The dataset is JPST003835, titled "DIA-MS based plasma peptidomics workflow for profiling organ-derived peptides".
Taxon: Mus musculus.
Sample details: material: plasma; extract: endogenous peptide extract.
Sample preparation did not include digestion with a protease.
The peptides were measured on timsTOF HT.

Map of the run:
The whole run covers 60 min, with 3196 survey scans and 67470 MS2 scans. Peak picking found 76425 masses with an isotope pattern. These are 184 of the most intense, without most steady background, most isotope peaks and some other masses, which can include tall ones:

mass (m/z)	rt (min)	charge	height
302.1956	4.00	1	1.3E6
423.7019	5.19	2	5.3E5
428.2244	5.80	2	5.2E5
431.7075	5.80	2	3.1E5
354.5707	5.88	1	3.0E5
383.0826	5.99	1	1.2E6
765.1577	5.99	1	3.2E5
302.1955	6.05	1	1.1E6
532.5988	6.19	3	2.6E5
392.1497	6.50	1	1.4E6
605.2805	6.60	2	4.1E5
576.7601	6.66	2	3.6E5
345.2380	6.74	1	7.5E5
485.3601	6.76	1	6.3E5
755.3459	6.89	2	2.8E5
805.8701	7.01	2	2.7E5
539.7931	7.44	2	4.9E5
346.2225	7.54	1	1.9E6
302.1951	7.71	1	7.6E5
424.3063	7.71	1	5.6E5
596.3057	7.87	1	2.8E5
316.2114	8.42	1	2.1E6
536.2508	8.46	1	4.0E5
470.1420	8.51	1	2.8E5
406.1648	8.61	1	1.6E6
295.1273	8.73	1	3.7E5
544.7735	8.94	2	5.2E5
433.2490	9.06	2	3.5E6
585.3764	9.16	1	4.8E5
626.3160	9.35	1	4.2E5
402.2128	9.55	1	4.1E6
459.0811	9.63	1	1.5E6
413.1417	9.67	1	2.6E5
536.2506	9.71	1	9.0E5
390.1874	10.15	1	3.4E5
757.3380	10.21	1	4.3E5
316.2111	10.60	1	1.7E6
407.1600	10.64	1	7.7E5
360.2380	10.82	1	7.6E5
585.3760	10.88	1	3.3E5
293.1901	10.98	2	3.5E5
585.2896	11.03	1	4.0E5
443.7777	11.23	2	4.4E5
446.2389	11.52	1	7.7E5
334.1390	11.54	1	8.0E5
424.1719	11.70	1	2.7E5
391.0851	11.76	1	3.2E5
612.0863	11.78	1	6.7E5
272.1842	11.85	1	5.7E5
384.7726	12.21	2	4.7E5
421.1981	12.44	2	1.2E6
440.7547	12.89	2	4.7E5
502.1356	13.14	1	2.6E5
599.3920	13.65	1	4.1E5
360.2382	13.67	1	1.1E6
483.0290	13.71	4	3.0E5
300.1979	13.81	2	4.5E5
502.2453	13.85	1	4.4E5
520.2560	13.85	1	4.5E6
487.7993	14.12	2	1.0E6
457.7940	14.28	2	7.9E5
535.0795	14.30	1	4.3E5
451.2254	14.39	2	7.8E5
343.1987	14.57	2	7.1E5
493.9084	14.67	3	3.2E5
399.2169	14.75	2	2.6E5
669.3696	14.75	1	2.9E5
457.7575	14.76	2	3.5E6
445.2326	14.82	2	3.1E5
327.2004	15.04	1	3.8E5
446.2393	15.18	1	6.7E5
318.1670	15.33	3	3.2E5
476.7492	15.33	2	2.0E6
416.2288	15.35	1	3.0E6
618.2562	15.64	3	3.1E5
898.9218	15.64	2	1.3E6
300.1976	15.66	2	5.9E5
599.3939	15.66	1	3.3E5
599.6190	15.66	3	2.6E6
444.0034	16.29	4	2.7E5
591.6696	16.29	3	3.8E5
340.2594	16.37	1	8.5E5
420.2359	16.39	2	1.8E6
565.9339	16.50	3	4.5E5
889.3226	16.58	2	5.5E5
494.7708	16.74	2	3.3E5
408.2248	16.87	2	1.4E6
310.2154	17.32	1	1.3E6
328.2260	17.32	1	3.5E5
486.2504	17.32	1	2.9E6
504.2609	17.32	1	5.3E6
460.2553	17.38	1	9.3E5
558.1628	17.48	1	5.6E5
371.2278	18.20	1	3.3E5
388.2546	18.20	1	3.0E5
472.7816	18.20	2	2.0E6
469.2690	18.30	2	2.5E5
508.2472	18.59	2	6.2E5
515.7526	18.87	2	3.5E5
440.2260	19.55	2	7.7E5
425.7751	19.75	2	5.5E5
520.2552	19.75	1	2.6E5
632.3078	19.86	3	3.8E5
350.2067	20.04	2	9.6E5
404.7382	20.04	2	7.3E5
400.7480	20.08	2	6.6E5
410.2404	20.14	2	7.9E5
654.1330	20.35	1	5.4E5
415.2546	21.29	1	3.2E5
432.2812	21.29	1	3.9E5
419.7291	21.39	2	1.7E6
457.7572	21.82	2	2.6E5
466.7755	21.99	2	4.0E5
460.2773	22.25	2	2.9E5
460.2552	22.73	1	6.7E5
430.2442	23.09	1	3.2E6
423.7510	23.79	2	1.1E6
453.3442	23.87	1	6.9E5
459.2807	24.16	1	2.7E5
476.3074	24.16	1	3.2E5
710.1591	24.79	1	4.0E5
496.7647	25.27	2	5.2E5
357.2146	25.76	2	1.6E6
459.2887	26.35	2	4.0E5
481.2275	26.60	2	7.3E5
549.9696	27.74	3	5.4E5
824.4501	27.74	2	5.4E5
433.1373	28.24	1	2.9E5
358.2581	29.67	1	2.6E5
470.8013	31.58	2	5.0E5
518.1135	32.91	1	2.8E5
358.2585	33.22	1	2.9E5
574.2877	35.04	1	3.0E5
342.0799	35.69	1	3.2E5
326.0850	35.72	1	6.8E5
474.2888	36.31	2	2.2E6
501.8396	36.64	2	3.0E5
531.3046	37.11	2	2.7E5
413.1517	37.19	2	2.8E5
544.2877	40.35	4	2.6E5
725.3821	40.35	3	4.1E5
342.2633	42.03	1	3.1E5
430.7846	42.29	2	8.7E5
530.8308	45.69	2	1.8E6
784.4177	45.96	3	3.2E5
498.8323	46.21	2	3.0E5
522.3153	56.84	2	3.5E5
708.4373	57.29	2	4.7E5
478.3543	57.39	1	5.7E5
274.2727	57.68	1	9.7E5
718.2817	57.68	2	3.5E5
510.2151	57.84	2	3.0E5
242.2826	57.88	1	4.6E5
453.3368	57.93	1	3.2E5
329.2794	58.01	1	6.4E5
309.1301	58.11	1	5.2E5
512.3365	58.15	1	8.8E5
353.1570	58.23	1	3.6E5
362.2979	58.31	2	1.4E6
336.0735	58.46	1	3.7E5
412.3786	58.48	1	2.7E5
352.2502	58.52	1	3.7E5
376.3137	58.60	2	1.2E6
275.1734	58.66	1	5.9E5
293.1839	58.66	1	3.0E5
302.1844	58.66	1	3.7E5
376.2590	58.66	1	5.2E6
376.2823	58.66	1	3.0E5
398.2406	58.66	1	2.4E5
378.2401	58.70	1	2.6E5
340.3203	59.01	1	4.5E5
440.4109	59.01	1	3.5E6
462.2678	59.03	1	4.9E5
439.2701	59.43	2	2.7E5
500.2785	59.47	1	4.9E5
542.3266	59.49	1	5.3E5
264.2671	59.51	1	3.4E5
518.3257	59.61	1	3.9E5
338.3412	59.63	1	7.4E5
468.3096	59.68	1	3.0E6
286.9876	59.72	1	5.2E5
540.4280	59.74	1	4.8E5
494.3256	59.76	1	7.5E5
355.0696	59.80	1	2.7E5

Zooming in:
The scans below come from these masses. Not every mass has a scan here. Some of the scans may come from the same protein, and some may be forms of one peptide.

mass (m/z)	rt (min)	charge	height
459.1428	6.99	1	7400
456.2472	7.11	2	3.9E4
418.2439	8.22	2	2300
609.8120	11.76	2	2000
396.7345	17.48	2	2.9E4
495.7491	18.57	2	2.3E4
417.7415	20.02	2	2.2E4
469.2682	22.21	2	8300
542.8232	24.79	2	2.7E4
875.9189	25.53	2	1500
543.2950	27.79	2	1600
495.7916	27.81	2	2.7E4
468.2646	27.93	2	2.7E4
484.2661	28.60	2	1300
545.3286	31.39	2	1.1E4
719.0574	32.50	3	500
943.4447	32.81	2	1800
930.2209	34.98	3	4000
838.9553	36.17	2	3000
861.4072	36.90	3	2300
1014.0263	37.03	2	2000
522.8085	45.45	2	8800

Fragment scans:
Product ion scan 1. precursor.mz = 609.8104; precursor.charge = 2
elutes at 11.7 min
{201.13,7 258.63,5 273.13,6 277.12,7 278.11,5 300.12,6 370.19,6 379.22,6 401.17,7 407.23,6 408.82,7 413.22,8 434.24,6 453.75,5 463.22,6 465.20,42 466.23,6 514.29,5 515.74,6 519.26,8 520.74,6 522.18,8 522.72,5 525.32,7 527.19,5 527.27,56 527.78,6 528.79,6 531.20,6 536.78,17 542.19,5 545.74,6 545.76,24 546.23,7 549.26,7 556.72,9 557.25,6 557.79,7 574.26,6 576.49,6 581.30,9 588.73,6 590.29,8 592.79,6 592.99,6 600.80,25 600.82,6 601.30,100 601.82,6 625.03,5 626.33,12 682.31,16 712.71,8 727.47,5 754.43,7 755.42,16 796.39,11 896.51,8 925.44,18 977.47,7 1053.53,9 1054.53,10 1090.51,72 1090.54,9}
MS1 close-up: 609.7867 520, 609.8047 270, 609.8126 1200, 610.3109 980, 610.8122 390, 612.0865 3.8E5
Ion assignments: none
Leading candidate: no confident match

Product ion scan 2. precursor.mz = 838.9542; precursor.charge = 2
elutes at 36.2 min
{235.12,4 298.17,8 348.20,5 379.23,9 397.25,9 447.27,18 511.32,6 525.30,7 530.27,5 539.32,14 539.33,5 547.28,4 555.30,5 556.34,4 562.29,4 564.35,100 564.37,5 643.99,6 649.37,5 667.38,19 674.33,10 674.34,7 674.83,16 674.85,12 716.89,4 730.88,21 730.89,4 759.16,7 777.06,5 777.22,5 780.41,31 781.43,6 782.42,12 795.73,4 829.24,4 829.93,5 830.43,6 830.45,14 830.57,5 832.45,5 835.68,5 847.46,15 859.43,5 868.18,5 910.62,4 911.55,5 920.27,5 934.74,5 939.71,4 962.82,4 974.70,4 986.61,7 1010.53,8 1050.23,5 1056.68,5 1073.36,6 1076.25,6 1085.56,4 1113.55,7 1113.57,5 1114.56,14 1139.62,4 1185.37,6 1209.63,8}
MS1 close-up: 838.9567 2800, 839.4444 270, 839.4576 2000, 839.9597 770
Ion assignments: y5+ = 564.35 | b15++ = 780.41 | b14++ = 730.88 | b7+ = 667.38 | internal PHLV = 447.27 | y8+ = 847.46 | b6+ = 539.32 | y15++ = 782.42 | b4-H2O+ = 379.23 | b4+ = 397.25 | b3+ = 298.17 | y9+ = 1010.53 | y11+ = 1209.63 | b11+ = 1113.55 | b13++ = 674.34 | a6+ = 511.32 | b8+ = 830.43 | internal PHL = 348.20 | b7-H2O+ = 649.37 | a11+ = 1085.56 | internal PH = 235.12
Leading candidate: LPSVAAQYPADPHLVV
Posterior probability: 0.99
Other possibilities: none

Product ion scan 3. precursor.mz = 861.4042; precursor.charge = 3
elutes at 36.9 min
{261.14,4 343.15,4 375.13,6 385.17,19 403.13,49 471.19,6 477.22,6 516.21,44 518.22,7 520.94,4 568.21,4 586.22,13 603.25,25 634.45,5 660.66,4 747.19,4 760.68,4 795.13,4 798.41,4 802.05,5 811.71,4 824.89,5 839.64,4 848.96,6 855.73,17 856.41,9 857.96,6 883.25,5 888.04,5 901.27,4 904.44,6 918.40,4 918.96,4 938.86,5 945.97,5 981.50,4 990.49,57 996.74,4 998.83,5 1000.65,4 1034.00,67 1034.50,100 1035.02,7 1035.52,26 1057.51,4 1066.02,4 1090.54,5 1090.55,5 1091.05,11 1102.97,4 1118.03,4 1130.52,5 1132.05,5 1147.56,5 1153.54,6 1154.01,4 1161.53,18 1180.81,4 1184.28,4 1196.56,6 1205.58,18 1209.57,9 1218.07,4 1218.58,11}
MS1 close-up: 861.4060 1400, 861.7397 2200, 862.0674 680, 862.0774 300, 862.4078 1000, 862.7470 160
Ion assignments: y18++ M+1 = 1034.50 | y18++ = 1034.00 | y17++ = 990.49 | b3+ = 403.13 | b4+ = 516.21 | b5+ = 603.25 | b20++ = 1161.53 | precursor-NH3+++ = 855.73 | b5-NH3+ = 586.22 | y19++ M+1 = 1091.05 | b21++ M+1 = 1218.58 | b21-NH3++ = 1209.57 | y21-NH3++ = 1196.56 | a3+ = 375.13 | y4+ = 477.22 | y20++ = 1147.56 | y19++ = 1090.55 | y2+ = 261.14 | b21++ = 1218.07 | y17-H2O++ = 981.50 | b19++ = 1118.03
Leading candidate: (+42.01)-MDNLSPEEVQLRAHQVTDESLE
Posterior probability: 0.90
Other possibilities: none

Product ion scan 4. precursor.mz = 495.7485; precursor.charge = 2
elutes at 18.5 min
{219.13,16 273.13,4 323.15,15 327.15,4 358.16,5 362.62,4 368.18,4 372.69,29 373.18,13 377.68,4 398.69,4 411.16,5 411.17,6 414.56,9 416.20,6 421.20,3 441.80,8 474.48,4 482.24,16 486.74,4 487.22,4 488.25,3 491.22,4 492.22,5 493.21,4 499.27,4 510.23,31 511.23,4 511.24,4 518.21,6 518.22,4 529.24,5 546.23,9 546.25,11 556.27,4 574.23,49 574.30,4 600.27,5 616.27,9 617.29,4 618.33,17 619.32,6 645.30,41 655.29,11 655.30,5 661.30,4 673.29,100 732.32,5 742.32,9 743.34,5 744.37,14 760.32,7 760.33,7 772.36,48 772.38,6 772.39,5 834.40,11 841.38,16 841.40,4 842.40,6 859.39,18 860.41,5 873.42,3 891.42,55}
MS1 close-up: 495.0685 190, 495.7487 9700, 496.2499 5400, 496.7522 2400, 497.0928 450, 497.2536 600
Ion assignments: b6+ = 673.29 | y8+ = 891.42 | b7+ = 772.36 | a6+ = 645.30 | b5+ = 510.23 | b8+ = 859.39 | y5+ = 618.33 | b8-H2O+ = 841.38 | y2+ = 219.13 | a7+ = 744.37 | b6-H2O+ = 655.29 | y7+ = 834.40 | internal GSEH = 411.16 | b5-H2O+ = 492.22 | precursor-H2O++ = 486.74 | b7-H2O++ = 377.68 | b8-H2O++ = 421.20 | y8-H2O+ = 873.42
Leading candidate: VGSEHYVSI
Posterior probability: 0.99
Other possibilities: none

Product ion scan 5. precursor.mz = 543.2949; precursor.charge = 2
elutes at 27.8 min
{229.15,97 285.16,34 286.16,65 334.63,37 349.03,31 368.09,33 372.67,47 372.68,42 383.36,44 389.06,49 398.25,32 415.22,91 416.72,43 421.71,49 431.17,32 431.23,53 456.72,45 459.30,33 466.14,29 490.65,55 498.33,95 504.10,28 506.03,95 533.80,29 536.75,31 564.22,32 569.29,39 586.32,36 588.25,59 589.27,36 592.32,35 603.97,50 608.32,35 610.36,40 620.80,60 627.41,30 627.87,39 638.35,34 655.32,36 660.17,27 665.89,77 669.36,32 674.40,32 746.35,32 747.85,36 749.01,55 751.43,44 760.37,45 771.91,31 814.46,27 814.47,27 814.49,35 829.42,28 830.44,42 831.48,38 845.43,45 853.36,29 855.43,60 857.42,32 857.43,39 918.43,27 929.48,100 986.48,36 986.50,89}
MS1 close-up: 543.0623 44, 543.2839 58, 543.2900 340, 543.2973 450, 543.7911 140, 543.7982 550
Ion assignments: y8+ = 929.48 | y2+ = 229.15 | y4+ = 498.33 | y9+ = 986.50 | b6+ = 588.25 | b7++ = 372.67 | y8-NH3++ = 456.72 | b8+ = 857.43 | y7+ = 814.46
Leading candidate: VGDGMQRLPL
Posterior probability: 0.99
Other possibilities: none

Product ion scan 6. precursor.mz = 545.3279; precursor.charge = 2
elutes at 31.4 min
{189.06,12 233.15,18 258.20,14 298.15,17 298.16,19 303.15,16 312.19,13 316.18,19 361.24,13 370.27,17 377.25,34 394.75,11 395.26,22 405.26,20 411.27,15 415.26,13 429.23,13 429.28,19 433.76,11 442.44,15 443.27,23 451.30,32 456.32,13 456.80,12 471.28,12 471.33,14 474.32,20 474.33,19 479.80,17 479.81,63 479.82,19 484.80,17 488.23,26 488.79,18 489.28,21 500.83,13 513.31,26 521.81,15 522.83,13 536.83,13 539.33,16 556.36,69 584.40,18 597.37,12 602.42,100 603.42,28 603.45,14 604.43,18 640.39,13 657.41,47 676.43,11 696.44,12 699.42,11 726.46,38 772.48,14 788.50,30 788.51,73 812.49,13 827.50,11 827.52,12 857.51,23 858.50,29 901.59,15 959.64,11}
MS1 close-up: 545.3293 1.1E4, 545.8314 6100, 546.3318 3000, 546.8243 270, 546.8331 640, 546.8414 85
Ion assignments: y5+ = 602.42 | internal IWKK = 556.36 | y8++ = 479.81 | y7++ = 451.30 | y6+ = 788.50 | b4+ = 488.23 | b7+ = 857.51 | internal WKK = 443.27 | y4+ = 474.33 | y2+ = 233.15 | y5-H2O+ = 584.40 | y7+ = 901.59 | internal KKLT = 471.33 | y4-H2O+ = 456.32 | y6++ = 394.75
Leading candidate: MGIWKKLTL
Posterior probability: 0.99
Other possibilities: none

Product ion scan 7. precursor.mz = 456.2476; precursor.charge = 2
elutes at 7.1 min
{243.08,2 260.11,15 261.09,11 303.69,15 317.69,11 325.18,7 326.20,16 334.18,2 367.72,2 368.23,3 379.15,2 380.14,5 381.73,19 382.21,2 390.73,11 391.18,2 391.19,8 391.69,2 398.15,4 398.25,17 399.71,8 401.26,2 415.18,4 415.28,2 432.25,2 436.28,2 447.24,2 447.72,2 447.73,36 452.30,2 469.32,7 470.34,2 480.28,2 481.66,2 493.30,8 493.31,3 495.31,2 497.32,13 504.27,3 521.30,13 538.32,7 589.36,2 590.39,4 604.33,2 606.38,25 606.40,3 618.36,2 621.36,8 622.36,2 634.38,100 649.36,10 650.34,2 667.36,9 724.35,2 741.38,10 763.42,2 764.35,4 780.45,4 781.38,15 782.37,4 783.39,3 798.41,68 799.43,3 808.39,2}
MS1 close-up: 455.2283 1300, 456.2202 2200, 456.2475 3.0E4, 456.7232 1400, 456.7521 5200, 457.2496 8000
Ion assignments: b6+ = 634.38 | y7+ = 798.41 | precursor-NH3++ = 447.73 | a6+ = 606.38 | b7++ = 381.73 | b4+ = 398.25 | y7-NH3+ = 781.38 | y2-H2O+ = 260.11 | b5+ = 497.32 | internal RVHQ = 521.30 | b6++ = 317.69 | y2-NH3+ = 261.09 | y6+ = 741.38 | y7++ = 399.71 | y7-NH3++ = 391.19 | a5+ = 469.32 | y3+ = 415.18 | y3-NH3+ = 398.15 | y6-NH3+ = 724.35 | precursor-H2O++ = 447.24
Leading candidate: IGARVHQM
Posterior probability: 0.99
Other possibilities: none

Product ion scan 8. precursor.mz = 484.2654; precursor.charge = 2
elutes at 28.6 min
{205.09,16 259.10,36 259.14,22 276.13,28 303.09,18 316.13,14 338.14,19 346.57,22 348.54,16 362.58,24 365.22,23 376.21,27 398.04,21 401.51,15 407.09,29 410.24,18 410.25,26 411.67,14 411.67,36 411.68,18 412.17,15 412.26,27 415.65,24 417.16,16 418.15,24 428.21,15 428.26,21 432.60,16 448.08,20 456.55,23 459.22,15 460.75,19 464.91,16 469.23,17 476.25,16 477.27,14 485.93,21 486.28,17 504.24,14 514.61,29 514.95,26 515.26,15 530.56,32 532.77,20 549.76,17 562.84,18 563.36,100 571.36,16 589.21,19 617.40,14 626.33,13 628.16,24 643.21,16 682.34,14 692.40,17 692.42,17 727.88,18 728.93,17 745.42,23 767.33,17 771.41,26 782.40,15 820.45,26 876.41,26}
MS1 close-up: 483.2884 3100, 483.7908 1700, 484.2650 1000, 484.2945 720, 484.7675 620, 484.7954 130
Ion assignments: y5+ = 563.36 | y8+ = 820.45 | y3+ = 365.22 | y7-H2O+ = 745.42 | y6+ = 692.40 | b2+ = 205.09 | a5+ = 476.25 | b5+ = 504.24
Leading candidate: FGAEVVAKF
Posterior probability: 0.99
Other possibilities: none

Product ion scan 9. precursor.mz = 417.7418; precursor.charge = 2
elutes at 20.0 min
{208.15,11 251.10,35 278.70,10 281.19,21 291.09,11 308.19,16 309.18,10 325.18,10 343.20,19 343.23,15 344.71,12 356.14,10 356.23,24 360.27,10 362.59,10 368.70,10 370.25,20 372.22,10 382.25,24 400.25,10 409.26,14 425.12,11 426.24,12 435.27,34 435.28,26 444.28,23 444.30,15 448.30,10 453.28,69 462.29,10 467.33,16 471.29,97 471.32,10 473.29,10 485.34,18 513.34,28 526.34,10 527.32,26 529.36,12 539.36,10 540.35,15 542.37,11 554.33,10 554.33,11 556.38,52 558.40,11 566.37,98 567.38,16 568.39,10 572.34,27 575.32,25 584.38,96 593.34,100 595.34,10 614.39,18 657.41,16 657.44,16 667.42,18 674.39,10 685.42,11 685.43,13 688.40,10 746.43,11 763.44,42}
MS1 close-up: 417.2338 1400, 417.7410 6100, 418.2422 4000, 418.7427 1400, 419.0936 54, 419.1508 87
Ion assignments: y5+ = 593.34 | b6-H2O+ = 566.37 | b5+ = 471.29 | b6+ = 584.38 | b5-H2O+ = 453.28 | a6+ = 556.38 | y7+ = 763.44 | y2+ = 251.10 | y5-H2O+ = 575.32 | internal KTIT = 444.28 | b4+ = 370.25 | b7-H2O+ = 667.42 | internal IKT = 343.23 | b7+ = 685.43 | y6-H2O++ = 344.71 | internal GIKT = 400.25 | y6-H2O+ = 688.40
Leading candidate: AGIKTITM
Posterior probability: 0.99
Other possibilities: none

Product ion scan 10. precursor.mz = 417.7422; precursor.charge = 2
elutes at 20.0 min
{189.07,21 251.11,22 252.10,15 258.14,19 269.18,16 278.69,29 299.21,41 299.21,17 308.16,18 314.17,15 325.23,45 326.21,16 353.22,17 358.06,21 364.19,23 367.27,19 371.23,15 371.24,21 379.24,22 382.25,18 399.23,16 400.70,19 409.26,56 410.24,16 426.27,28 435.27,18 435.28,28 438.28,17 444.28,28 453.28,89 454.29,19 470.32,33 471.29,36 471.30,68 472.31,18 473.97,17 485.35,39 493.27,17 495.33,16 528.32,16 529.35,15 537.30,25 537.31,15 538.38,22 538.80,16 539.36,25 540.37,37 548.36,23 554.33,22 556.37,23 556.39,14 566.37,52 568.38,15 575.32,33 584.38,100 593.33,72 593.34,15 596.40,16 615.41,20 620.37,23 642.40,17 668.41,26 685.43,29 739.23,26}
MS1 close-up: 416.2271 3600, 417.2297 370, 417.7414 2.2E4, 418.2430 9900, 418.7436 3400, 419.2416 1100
Same precursor as scan 9 and at about the same time. Shared peaks include that scan's b5+, b6+, b7+, y2+ and y5+.
Ion assignments: b6+ = 584.38 | b5-H2O+ = 453.28 | y5+ = 593.33 | b6-H2O+ = 566.37 | internal GIK = 299.21 | b5+ = 471.29 | y5-H2O+ = 575.32 | b7+ = 685.43 | internal KTIT = 444.28 | y3+ = 364.19 | y2+ = 251.11 | b4-NH3+ = 353.22
Leading candidate: AGIKTITM
Posterior probability: 0.95
Other possibilities: none

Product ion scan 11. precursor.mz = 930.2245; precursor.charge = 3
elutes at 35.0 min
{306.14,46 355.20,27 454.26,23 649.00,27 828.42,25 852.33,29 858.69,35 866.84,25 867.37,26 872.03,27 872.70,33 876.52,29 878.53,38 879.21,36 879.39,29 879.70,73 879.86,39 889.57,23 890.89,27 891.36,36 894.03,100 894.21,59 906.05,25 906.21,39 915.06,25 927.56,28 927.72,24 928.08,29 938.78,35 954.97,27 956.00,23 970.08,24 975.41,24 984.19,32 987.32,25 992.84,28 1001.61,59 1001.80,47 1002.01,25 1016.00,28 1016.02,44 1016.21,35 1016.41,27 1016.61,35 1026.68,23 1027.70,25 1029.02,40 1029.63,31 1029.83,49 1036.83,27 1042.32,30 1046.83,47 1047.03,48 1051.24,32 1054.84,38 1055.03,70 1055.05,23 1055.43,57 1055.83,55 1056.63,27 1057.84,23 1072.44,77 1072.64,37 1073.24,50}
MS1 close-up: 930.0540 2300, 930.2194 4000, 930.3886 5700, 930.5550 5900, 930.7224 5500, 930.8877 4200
Ion assignments: none
Leading candidate: none found

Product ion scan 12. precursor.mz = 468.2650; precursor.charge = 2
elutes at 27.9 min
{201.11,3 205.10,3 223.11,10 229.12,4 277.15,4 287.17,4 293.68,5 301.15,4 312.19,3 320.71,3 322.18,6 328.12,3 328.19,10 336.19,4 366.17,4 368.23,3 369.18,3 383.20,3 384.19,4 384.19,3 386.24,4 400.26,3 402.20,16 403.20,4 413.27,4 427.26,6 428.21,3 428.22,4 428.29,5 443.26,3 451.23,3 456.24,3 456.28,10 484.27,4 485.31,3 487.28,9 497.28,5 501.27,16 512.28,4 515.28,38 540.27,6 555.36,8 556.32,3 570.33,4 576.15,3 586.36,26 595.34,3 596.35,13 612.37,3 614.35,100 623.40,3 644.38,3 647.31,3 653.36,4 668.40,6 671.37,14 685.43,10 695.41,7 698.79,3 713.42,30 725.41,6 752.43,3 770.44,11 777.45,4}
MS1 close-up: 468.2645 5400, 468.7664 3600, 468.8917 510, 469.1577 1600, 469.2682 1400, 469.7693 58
Ion assignments: b6+ = 614.35 | b5+ = 515.28 | b7+ = 713.42 | a6+ = 586.36 | b4+ = 402.20 | b6-H2O+ = 596.35 | b8+ = 770.44 | internal DLV = 328.19 | internal KDLV = 456.28 | a7+ = 685.43 | b7-H2O+ = 695.41 | y3+ = 322.18 | internal DLVV = 427.26 | b5-H2O+ = 497.28 | y7+ = 777.45 | b4-H2O+ = 384.19 | b3+ = 287.17 | b8-H2O+ = 752.43
Leading candidate: TGKDLVVGF
Posterior probability: 0.99
Other possibilities: none

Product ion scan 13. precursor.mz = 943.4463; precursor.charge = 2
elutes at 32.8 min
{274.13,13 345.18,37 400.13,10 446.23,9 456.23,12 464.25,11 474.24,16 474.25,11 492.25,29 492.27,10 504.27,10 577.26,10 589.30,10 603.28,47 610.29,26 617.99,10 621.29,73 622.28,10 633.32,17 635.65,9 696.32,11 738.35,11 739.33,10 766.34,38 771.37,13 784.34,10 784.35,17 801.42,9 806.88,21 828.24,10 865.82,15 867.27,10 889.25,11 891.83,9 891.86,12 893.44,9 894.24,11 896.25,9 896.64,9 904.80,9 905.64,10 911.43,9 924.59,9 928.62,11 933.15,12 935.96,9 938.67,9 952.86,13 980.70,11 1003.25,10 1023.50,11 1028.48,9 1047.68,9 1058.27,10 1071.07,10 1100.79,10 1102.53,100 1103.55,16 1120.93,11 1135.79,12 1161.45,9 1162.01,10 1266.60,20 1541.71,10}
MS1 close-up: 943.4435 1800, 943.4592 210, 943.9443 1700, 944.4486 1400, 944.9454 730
Ion assignments: y10+ = 1102.53 | b6+ = 621.29 | b6-H2O+ = 603.28 | b7-H2O+ = 766.34 | b4+ = 345.18 | b5+ = 492.25 | y14++ = 806.88 | y5+ = 633.32 | b7+ = 784.35 | b5-H2O+ = 474.24 | y13++ = 771.37 | a5+ = 464.25 | y13+ = 1541.71
Leading candidate: SSVAFEYPSDAVEEVTR
Posterior probability: 0.90
Other possibilities: none

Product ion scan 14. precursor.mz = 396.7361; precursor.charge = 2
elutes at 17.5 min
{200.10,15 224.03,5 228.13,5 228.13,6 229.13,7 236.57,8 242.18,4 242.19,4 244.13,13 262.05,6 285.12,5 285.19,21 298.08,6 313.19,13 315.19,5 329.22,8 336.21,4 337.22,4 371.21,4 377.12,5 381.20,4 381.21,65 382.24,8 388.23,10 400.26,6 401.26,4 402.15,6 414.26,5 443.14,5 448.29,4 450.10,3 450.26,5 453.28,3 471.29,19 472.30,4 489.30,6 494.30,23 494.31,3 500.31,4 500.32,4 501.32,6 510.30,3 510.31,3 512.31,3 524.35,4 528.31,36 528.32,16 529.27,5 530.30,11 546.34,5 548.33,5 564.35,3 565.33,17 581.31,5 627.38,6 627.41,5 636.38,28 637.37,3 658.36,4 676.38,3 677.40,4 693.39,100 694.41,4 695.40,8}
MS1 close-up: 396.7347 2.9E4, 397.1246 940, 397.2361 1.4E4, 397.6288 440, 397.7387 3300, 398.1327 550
Ion assignments: y7+ = 693.39 | y3+ = 381.21 | y6+ = 636.38 | y4+ = 494.30 | y5+ = 565.33 | internal GAA = 200.10 | internal GAAI = 313.19 | internal IKS = 329.22 | b7+ = 627.38 | b3+ = 228.13 | y7-NH3+ = 676.38
Leading candidate: VGAAIKSF
Posterior probability: 0.99
Other possibilities: none

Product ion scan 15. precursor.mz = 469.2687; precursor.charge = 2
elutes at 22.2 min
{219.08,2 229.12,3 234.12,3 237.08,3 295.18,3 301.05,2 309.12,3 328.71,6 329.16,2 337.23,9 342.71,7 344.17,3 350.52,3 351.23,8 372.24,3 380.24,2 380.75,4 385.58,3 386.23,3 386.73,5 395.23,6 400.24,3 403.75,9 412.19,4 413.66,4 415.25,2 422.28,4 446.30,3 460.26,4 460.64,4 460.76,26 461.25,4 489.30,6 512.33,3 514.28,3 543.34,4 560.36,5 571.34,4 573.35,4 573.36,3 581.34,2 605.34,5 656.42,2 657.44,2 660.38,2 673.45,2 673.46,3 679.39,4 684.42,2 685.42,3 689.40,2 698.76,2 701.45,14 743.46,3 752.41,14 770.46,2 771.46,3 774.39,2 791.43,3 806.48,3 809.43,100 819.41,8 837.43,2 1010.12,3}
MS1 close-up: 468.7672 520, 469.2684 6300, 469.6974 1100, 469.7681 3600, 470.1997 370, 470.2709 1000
Ion assignments: y7+ = 809.43 | precursor-NH3++ = 460.76 | y6+ = 752.41 | b6+ = 701.45 | b6++ = 351.23 | b6-NH3++ = 342.71 | b4+ = 489.30 | y5+ = 605.34 | precursor-H2O++ = 460.26 | b5-NH3+ = 571.34 | b7-NH3++ = 386.23 | b7-NH3+ = 771.46 | y7-H2O+ = 791.43 | b7-H2O+ = 770.46 | y2-H2O+ = 219.08 | a6+ = 673.45 | b6-NH3+ = 684.42
Leading candidate: KGFRVLSM
Posterior probability: 0.85
Other possibilities: KGFRLVAM(+15.99), 0.05
The fragments do not clearly separate these candidates.

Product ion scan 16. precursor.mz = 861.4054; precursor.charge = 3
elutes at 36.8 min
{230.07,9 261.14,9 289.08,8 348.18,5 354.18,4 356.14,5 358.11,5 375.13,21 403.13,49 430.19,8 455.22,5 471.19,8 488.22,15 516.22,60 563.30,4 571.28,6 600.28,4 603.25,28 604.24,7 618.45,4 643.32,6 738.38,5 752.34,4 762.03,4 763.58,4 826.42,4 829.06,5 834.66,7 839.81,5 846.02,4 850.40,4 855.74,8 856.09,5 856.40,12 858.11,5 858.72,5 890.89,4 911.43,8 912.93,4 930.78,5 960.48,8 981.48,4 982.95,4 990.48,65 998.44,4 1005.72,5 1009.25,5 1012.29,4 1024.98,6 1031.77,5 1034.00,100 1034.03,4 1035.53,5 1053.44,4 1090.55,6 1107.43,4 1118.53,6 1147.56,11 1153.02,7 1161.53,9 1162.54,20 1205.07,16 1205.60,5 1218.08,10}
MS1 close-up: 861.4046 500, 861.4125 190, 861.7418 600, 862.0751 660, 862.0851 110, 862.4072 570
The same precursor as scan 3 and at about the same time. Recurring here: scan 3's b5+, b20++, b21++, y2+, y17++, y18++, y19++ and y20++.
Ion assignments: y18++ = 1034.00 | y17++ = 990.48 | b4+ = 516.22 | b3+ = 403.13 | b5+ = 603.25 | a3+ = 375.13 | y21++ = 1205.07 | a4+ = 488.22 | y20++ = 1147.56 | b21++ = 1218.08 | b20++ = 1161.53 | y2+ = 261.14 | internal DNLS = 430.19 | precursor-NH3+++ = 855.74 | b2+ = 289.08 | b20-NH3++ = 1153.02 | y19++ = 1090.55 | y18-H2O++ = 1024.98 | y3+ = 348.18 | internal PEE = 356.14 | y17-H2O++ = 981.48
Leading candidate: (+42.01)-MDNLSPEEVQLRAHQVTDESLE
Posterior probability: 0.90
Other possibilities: none

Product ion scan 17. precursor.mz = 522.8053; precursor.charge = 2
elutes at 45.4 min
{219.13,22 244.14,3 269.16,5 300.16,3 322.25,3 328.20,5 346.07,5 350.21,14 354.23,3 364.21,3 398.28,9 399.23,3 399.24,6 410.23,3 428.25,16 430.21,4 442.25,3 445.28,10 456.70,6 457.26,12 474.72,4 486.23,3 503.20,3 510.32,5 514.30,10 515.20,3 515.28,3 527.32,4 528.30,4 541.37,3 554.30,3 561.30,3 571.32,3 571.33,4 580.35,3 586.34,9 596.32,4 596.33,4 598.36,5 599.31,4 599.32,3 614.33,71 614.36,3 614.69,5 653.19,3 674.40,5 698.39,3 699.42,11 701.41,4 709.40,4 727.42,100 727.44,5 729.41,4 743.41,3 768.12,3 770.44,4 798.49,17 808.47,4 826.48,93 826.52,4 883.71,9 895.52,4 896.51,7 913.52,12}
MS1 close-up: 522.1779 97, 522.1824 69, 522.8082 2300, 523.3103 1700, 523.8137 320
Ion assignments: b6+ = 727.42 | b7+ = 826.48 | b5+ = 614.33 | y2+ = 219.13 | a7+ = 798.49 | b4+ = 428.25 | b8+ = 913.52 | b8++ = 457.26 | a6+ = 699.42 | precursor-NH3++ = 514.30 | a5+ = 586.34 | internal WLV = 399.24 | b6-H2O+ = 709.40 | b7-H2O+ = 808.47 | b5-H2O+ = 596.32 | b8-H2O+ = 895.52 | b6++ = 364.21 | b4-H2O+ = 410.23
Leading candidate: KGLEWLVSL
Posterior probability: 0.95
Other possibilities: none

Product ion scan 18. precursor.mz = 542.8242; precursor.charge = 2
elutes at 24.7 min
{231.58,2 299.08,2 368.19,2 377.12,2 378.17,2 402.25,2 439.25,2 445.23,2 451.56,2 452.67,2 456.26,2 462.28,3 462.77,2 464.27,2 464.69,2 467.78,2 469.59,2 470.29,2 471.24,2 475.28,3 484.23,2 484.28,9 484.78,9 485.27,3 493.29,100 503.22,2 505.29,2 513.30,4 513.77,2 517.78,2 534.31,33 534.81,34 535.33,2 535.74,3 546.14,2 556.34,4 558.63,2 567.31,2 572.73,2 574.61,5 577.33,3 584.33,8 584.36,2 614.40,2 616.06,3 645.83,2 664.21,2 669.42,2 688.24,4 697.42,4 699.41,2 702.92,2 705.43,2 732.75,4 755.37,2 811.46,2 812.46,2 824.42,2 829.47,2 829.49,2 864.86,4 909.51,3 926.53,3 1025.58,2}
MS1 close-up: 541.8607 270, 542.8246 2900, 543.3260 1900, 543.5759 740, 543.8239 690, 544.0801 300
Ion assignments: precursor-NH3++ M+1 = 534.81 | precursor-NH3++ = 534.31 | b8++ M+1 = 484.78 | b8++ = 484.28 | b5+ = 584.33 | b6+ = 697.42 | a5+ = 556.34 | b8-H2O++ = 475.28 | b4+ = 471.24 | y8-NH3++ = 456.26 | a6+ = 669.42 | y5+ = 614.40 | b5-NH3+ = 567.31 | b7+ M+1 = 812.46 | b7+ = 811.46
Leading candidate: RGAWILNRV
Posterior probability: 0.95
Other possibilities: none

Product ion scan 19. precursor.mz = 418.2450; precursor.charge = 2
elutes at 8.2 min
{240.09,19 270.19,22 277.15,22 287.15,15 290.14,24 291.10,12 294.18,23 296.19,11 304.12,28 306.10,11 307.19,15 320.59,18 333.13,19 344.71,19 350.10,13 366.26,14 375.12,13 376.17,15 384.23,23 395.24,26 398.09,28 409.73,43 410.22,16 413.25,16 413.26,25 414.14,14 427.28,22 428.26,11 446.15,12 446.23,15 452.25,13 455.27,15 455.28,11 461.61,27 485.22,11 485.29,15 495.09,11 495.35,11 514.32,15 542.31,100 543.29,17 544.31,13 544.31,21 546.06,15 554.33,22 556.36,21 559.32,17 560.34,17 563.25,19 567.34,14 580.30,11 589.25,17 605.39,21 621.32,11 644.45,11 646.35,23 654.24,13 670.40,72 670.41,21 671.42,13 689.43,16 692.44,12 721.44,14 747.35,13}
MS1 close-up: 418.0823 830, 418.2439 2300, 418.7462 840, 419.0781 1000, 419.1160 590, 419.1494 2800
Ion assignments: b6+ = 542.31 | b7+ = 670.40 | precursor-NH3++ = 409.73 | b4+ = 384.23 | y2-NH3+ = 277.15 | a5+ = 427.28 | b5+ = 455.27 | y6+ = 721.44 | y4+ = 452.25 | internal IRAS = 428.26
Leading candidate: GGIRASKF
Posterior probability: 0.65
Other possibilities: none of these, 0.35

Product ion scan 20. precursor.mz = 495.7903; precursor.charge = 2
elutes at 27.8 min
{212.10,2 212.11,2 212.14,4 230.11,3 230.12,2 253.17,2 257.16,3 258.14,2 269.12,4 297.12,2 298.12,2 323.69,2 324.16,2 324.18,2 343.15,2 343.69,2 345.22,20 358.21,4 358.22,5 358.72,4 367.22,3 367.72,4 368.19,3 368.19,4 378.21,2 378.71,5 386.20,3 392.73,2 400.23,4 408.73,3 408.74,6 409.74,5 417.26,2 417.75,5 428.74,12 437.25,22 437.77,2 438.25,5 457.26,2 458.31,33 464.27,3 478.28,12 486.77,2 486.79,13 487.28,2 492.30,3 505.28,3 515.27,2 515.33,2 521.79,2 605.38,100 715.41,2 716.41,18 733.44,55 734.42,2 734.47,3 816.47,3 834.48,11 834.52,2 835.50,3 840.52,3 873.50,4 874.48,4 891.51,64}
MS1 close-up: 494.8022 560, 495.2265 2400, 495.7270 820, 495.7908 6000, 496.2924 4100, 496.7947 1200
Ion assignments: y5+ = 605.38 | y8+ = 891.51 | y6+ = 733.44 | y4+ = 458.31 | y8-H2O++ = 437.25 | y3+ = 345.22 | y6-NH3+ = 716.41 | precursor-H2O++ = 486.79 | y7+ = 834.48 | y7-H2O++ = 408.74 | y7++ = 417.75 | y8-H2O+ = 873.50 | b4-H2O+ = 368.19 | a4+ = 358.21 | y8-NH3+ = 874.48 | y6++ = 367.22 | b4+ = 386.20 | internal TQ = 230.11 | y7-H2O+ = 816.47 | b3+ = 258.14 | internal FIR = 417.26 | b5-H2O+ = 515.27 | precursor-NH3++ = 487.28 | b7-H2O++ = 392.73
Leading candidate: VGTQFIRGI
Posterior probability: 0.99
Other possibilities: none

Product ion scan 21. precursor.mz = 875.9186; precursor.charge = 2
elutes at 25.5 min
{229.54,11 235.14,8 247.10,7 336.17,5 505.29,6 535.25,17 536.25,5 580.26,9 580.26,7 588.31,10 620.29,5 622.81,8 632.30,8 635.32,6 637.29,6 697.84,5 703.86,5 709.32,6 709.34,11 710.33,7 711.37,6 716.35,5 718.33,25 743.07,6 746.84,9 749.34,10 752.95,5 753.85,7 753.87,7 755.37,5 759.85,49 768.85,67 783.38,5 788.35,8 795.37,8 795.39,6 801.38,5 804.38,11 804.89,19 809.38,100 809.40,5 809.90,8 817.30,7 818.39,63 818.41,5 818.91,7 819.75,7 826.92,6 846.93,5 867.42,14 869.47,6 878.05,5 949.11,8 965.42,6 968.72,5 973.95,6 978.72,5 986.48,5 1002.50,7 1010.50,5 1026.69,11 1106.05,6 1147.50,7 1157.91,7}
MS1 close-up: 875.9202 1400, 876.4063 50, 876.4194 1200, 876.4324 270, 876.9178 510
Ion assignments: b15-H2O++ = 809.38 | b14++ = 768.85 | b15++ = 818.39 | b14-H2O++ = 759.85 | b13++ = 718.33 | b5+ = 535.25 | precursor-NH3++ = 867.42 | b7+ = 749.34 | b11++ = 580.26 | y9+ = 1002.50 | b13-H2O++ = 709.32 | b9+ = 965.42
Leading candidate: (+42.01)-SGGKYVDSEGHLYTVP
Posterior probability: 0.90
Other possibilities: none

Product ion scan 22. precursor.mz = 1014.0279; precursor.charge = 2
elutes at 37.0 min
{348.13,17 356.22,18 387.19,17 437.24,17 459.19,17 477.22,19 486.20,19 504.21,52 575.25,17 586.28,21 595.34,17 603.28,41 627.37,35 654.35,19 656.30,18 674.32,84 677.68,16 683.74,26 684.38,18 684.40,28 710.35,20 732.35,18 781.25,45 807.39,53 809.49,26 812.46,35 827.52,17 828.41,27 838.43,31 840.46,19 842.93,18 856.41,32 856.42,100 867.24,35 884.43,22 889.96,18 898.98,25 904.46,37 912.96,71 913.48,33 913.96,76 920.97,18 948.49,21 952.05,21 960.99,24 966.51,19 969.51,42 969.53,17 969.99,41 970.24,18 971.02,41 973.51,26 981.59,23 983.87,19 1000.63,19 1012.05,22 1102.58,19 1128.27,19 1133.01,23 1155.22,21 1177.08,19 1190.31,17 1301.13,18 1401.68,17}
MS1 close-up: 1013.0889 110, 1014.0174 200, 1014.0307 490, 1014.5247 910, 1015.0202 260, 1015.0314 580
Ion assignments: b17++ = 856.42 | b7+ = 674.32 | b18++ = 912.96 | b5+ = 504.21 | b19++ = 969.51 | b6+ = 603.28 | b18-NH3++ = 904.46 | y6+ = 627.37 | y8+ = 812.46 | y7+ = 684.40 | b19-NH3++ = 960.99 | b5-H2O+ = 486.20 | b7-H2O+ = 656.30
Leading candidate: GSEMVVAGKLQDQGPDVLLA
Posterior probability: 0.90
Other possibilities: none

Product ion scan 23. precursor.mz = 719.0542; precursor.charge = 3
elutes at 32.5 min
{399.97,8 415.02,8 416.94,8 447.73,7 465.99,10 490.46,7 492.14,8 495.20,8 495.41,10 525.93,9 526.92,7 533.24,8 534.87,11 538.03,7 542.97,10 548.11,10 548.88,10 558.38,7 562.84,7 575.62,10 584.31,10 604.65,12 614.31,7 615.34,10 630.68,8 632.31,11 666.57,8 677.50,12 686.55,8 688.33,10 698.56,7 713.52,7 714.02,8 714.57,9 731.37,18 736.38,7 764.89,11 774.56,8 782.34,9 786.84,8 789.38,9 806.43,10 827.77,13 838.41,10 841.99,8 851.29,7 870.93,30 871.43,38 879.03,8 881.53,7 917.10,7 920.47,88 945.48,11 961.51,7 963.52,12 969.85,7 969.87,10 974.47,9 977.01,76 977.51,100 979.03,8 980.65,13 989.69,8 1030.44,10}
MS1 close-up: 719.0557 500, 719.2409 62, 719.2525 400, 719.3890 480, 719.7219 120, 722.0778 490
Relative to scan 22, the neutral mass is about 128.10 Da heavier. Shifted by that mass, divided by the ion's charge: that scan's b5+ to 632.31 (b6+ here), b6+ to 731.37 (b7+ here), b17++ to 920.47 (b18++ here), b18++ to 977.01 (b19++ here).
Ion assignments: b19++ M+1 = 977.51 | b18++ = 920.47 | b19++ = 977.01 | b17++ M+1 = 871.43 | b17++ = 870.93 | b7+ = 731.37 | b6+ = 632.31 | b15++ = 764.89 | b5+ = 533.24 | b14++ = 736.38
Leading candidate: KGSEMVVAGKLQDQGPDVLLA
Posterior probability: 0.90
Other possibilities: none

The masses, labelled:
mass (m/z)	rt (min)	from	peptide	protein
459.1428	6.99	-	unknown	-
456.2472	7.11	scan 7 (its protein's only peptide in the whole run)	IGARVHQM	Agxt (rests on one peptide)
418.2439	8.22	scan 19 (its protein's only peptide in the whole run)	GGIRASKF (uncertain)	Ilkap, if the peptide is right (rests on one peptide)
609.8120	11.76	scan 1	unknown	-
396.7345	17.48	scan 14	VGAAIKSF	Ugp2
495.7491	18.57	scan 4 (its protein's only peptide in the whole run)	VGSEHYVSI	Psmc1 (rests on one peptide)
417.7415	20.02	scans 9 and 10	AGIKTITM	Snap23
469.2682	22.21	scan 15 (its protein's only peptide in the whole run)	KGFRVLSM	Gchfr (rests on one peptide)
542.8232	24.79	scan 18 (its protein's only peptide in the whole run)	RGAWILNRV	Fmo5 (rests on one peptide)
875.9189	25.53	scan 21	(+42.01)-SGGKYVDSEGHLYTVP	Cav1
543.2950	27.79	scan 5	VGDGMQRLPL	Itih4
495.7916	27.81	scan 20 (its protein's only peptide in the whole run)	VGTQFIRGI	Abcg2 (rests on one peptide)
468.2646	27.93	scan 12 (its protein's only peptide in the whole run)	TGKDLVVGF	Slc25a17 (rests on one peptide)
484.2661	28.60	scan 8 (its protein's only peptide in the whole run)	FGAEVVAKF	Ppp1ca (or a close relative) (rests on one peptide)
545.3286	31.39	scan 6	MGIWKKLTL	Slc27a5
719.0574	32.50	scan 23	KGSEMVVAGKLQDQGPDVLLA	Itih4
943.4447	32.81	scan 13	SSVAFEYPSDAVEEVTR	Itih4
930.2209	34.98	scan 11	unknown	-
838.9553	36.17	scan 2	LPSVAAQYPADPHLVV	Itih4
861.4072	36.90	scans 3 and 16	(+42.01)-MDNLSPEEVQLRAHQVTDESLE	Snap23
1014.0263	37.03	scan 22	GSEMVVAGKLQDQGPDVLLA	Itih4
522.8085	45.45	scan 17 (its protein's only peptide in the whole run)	KGLEWLVSL	Smarca4 (rests on one peptide)

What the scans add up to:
- Scans 2, 5, 13, 22 and 23: 5 peptides of Inter alpha-trypsin inhibitor, heavy chain 4 (Itih4, A6X935). These scans cover residues 463-479, 487-507, 611-620 and 709-724 of its 942 residues.
- Scans 3, 9, 10 and 16: 2 peptides of Synaptosomal-associated protein 23 (Snap23, O09044). These scans cover residues 1-22 and 37-44 of its 210 residues.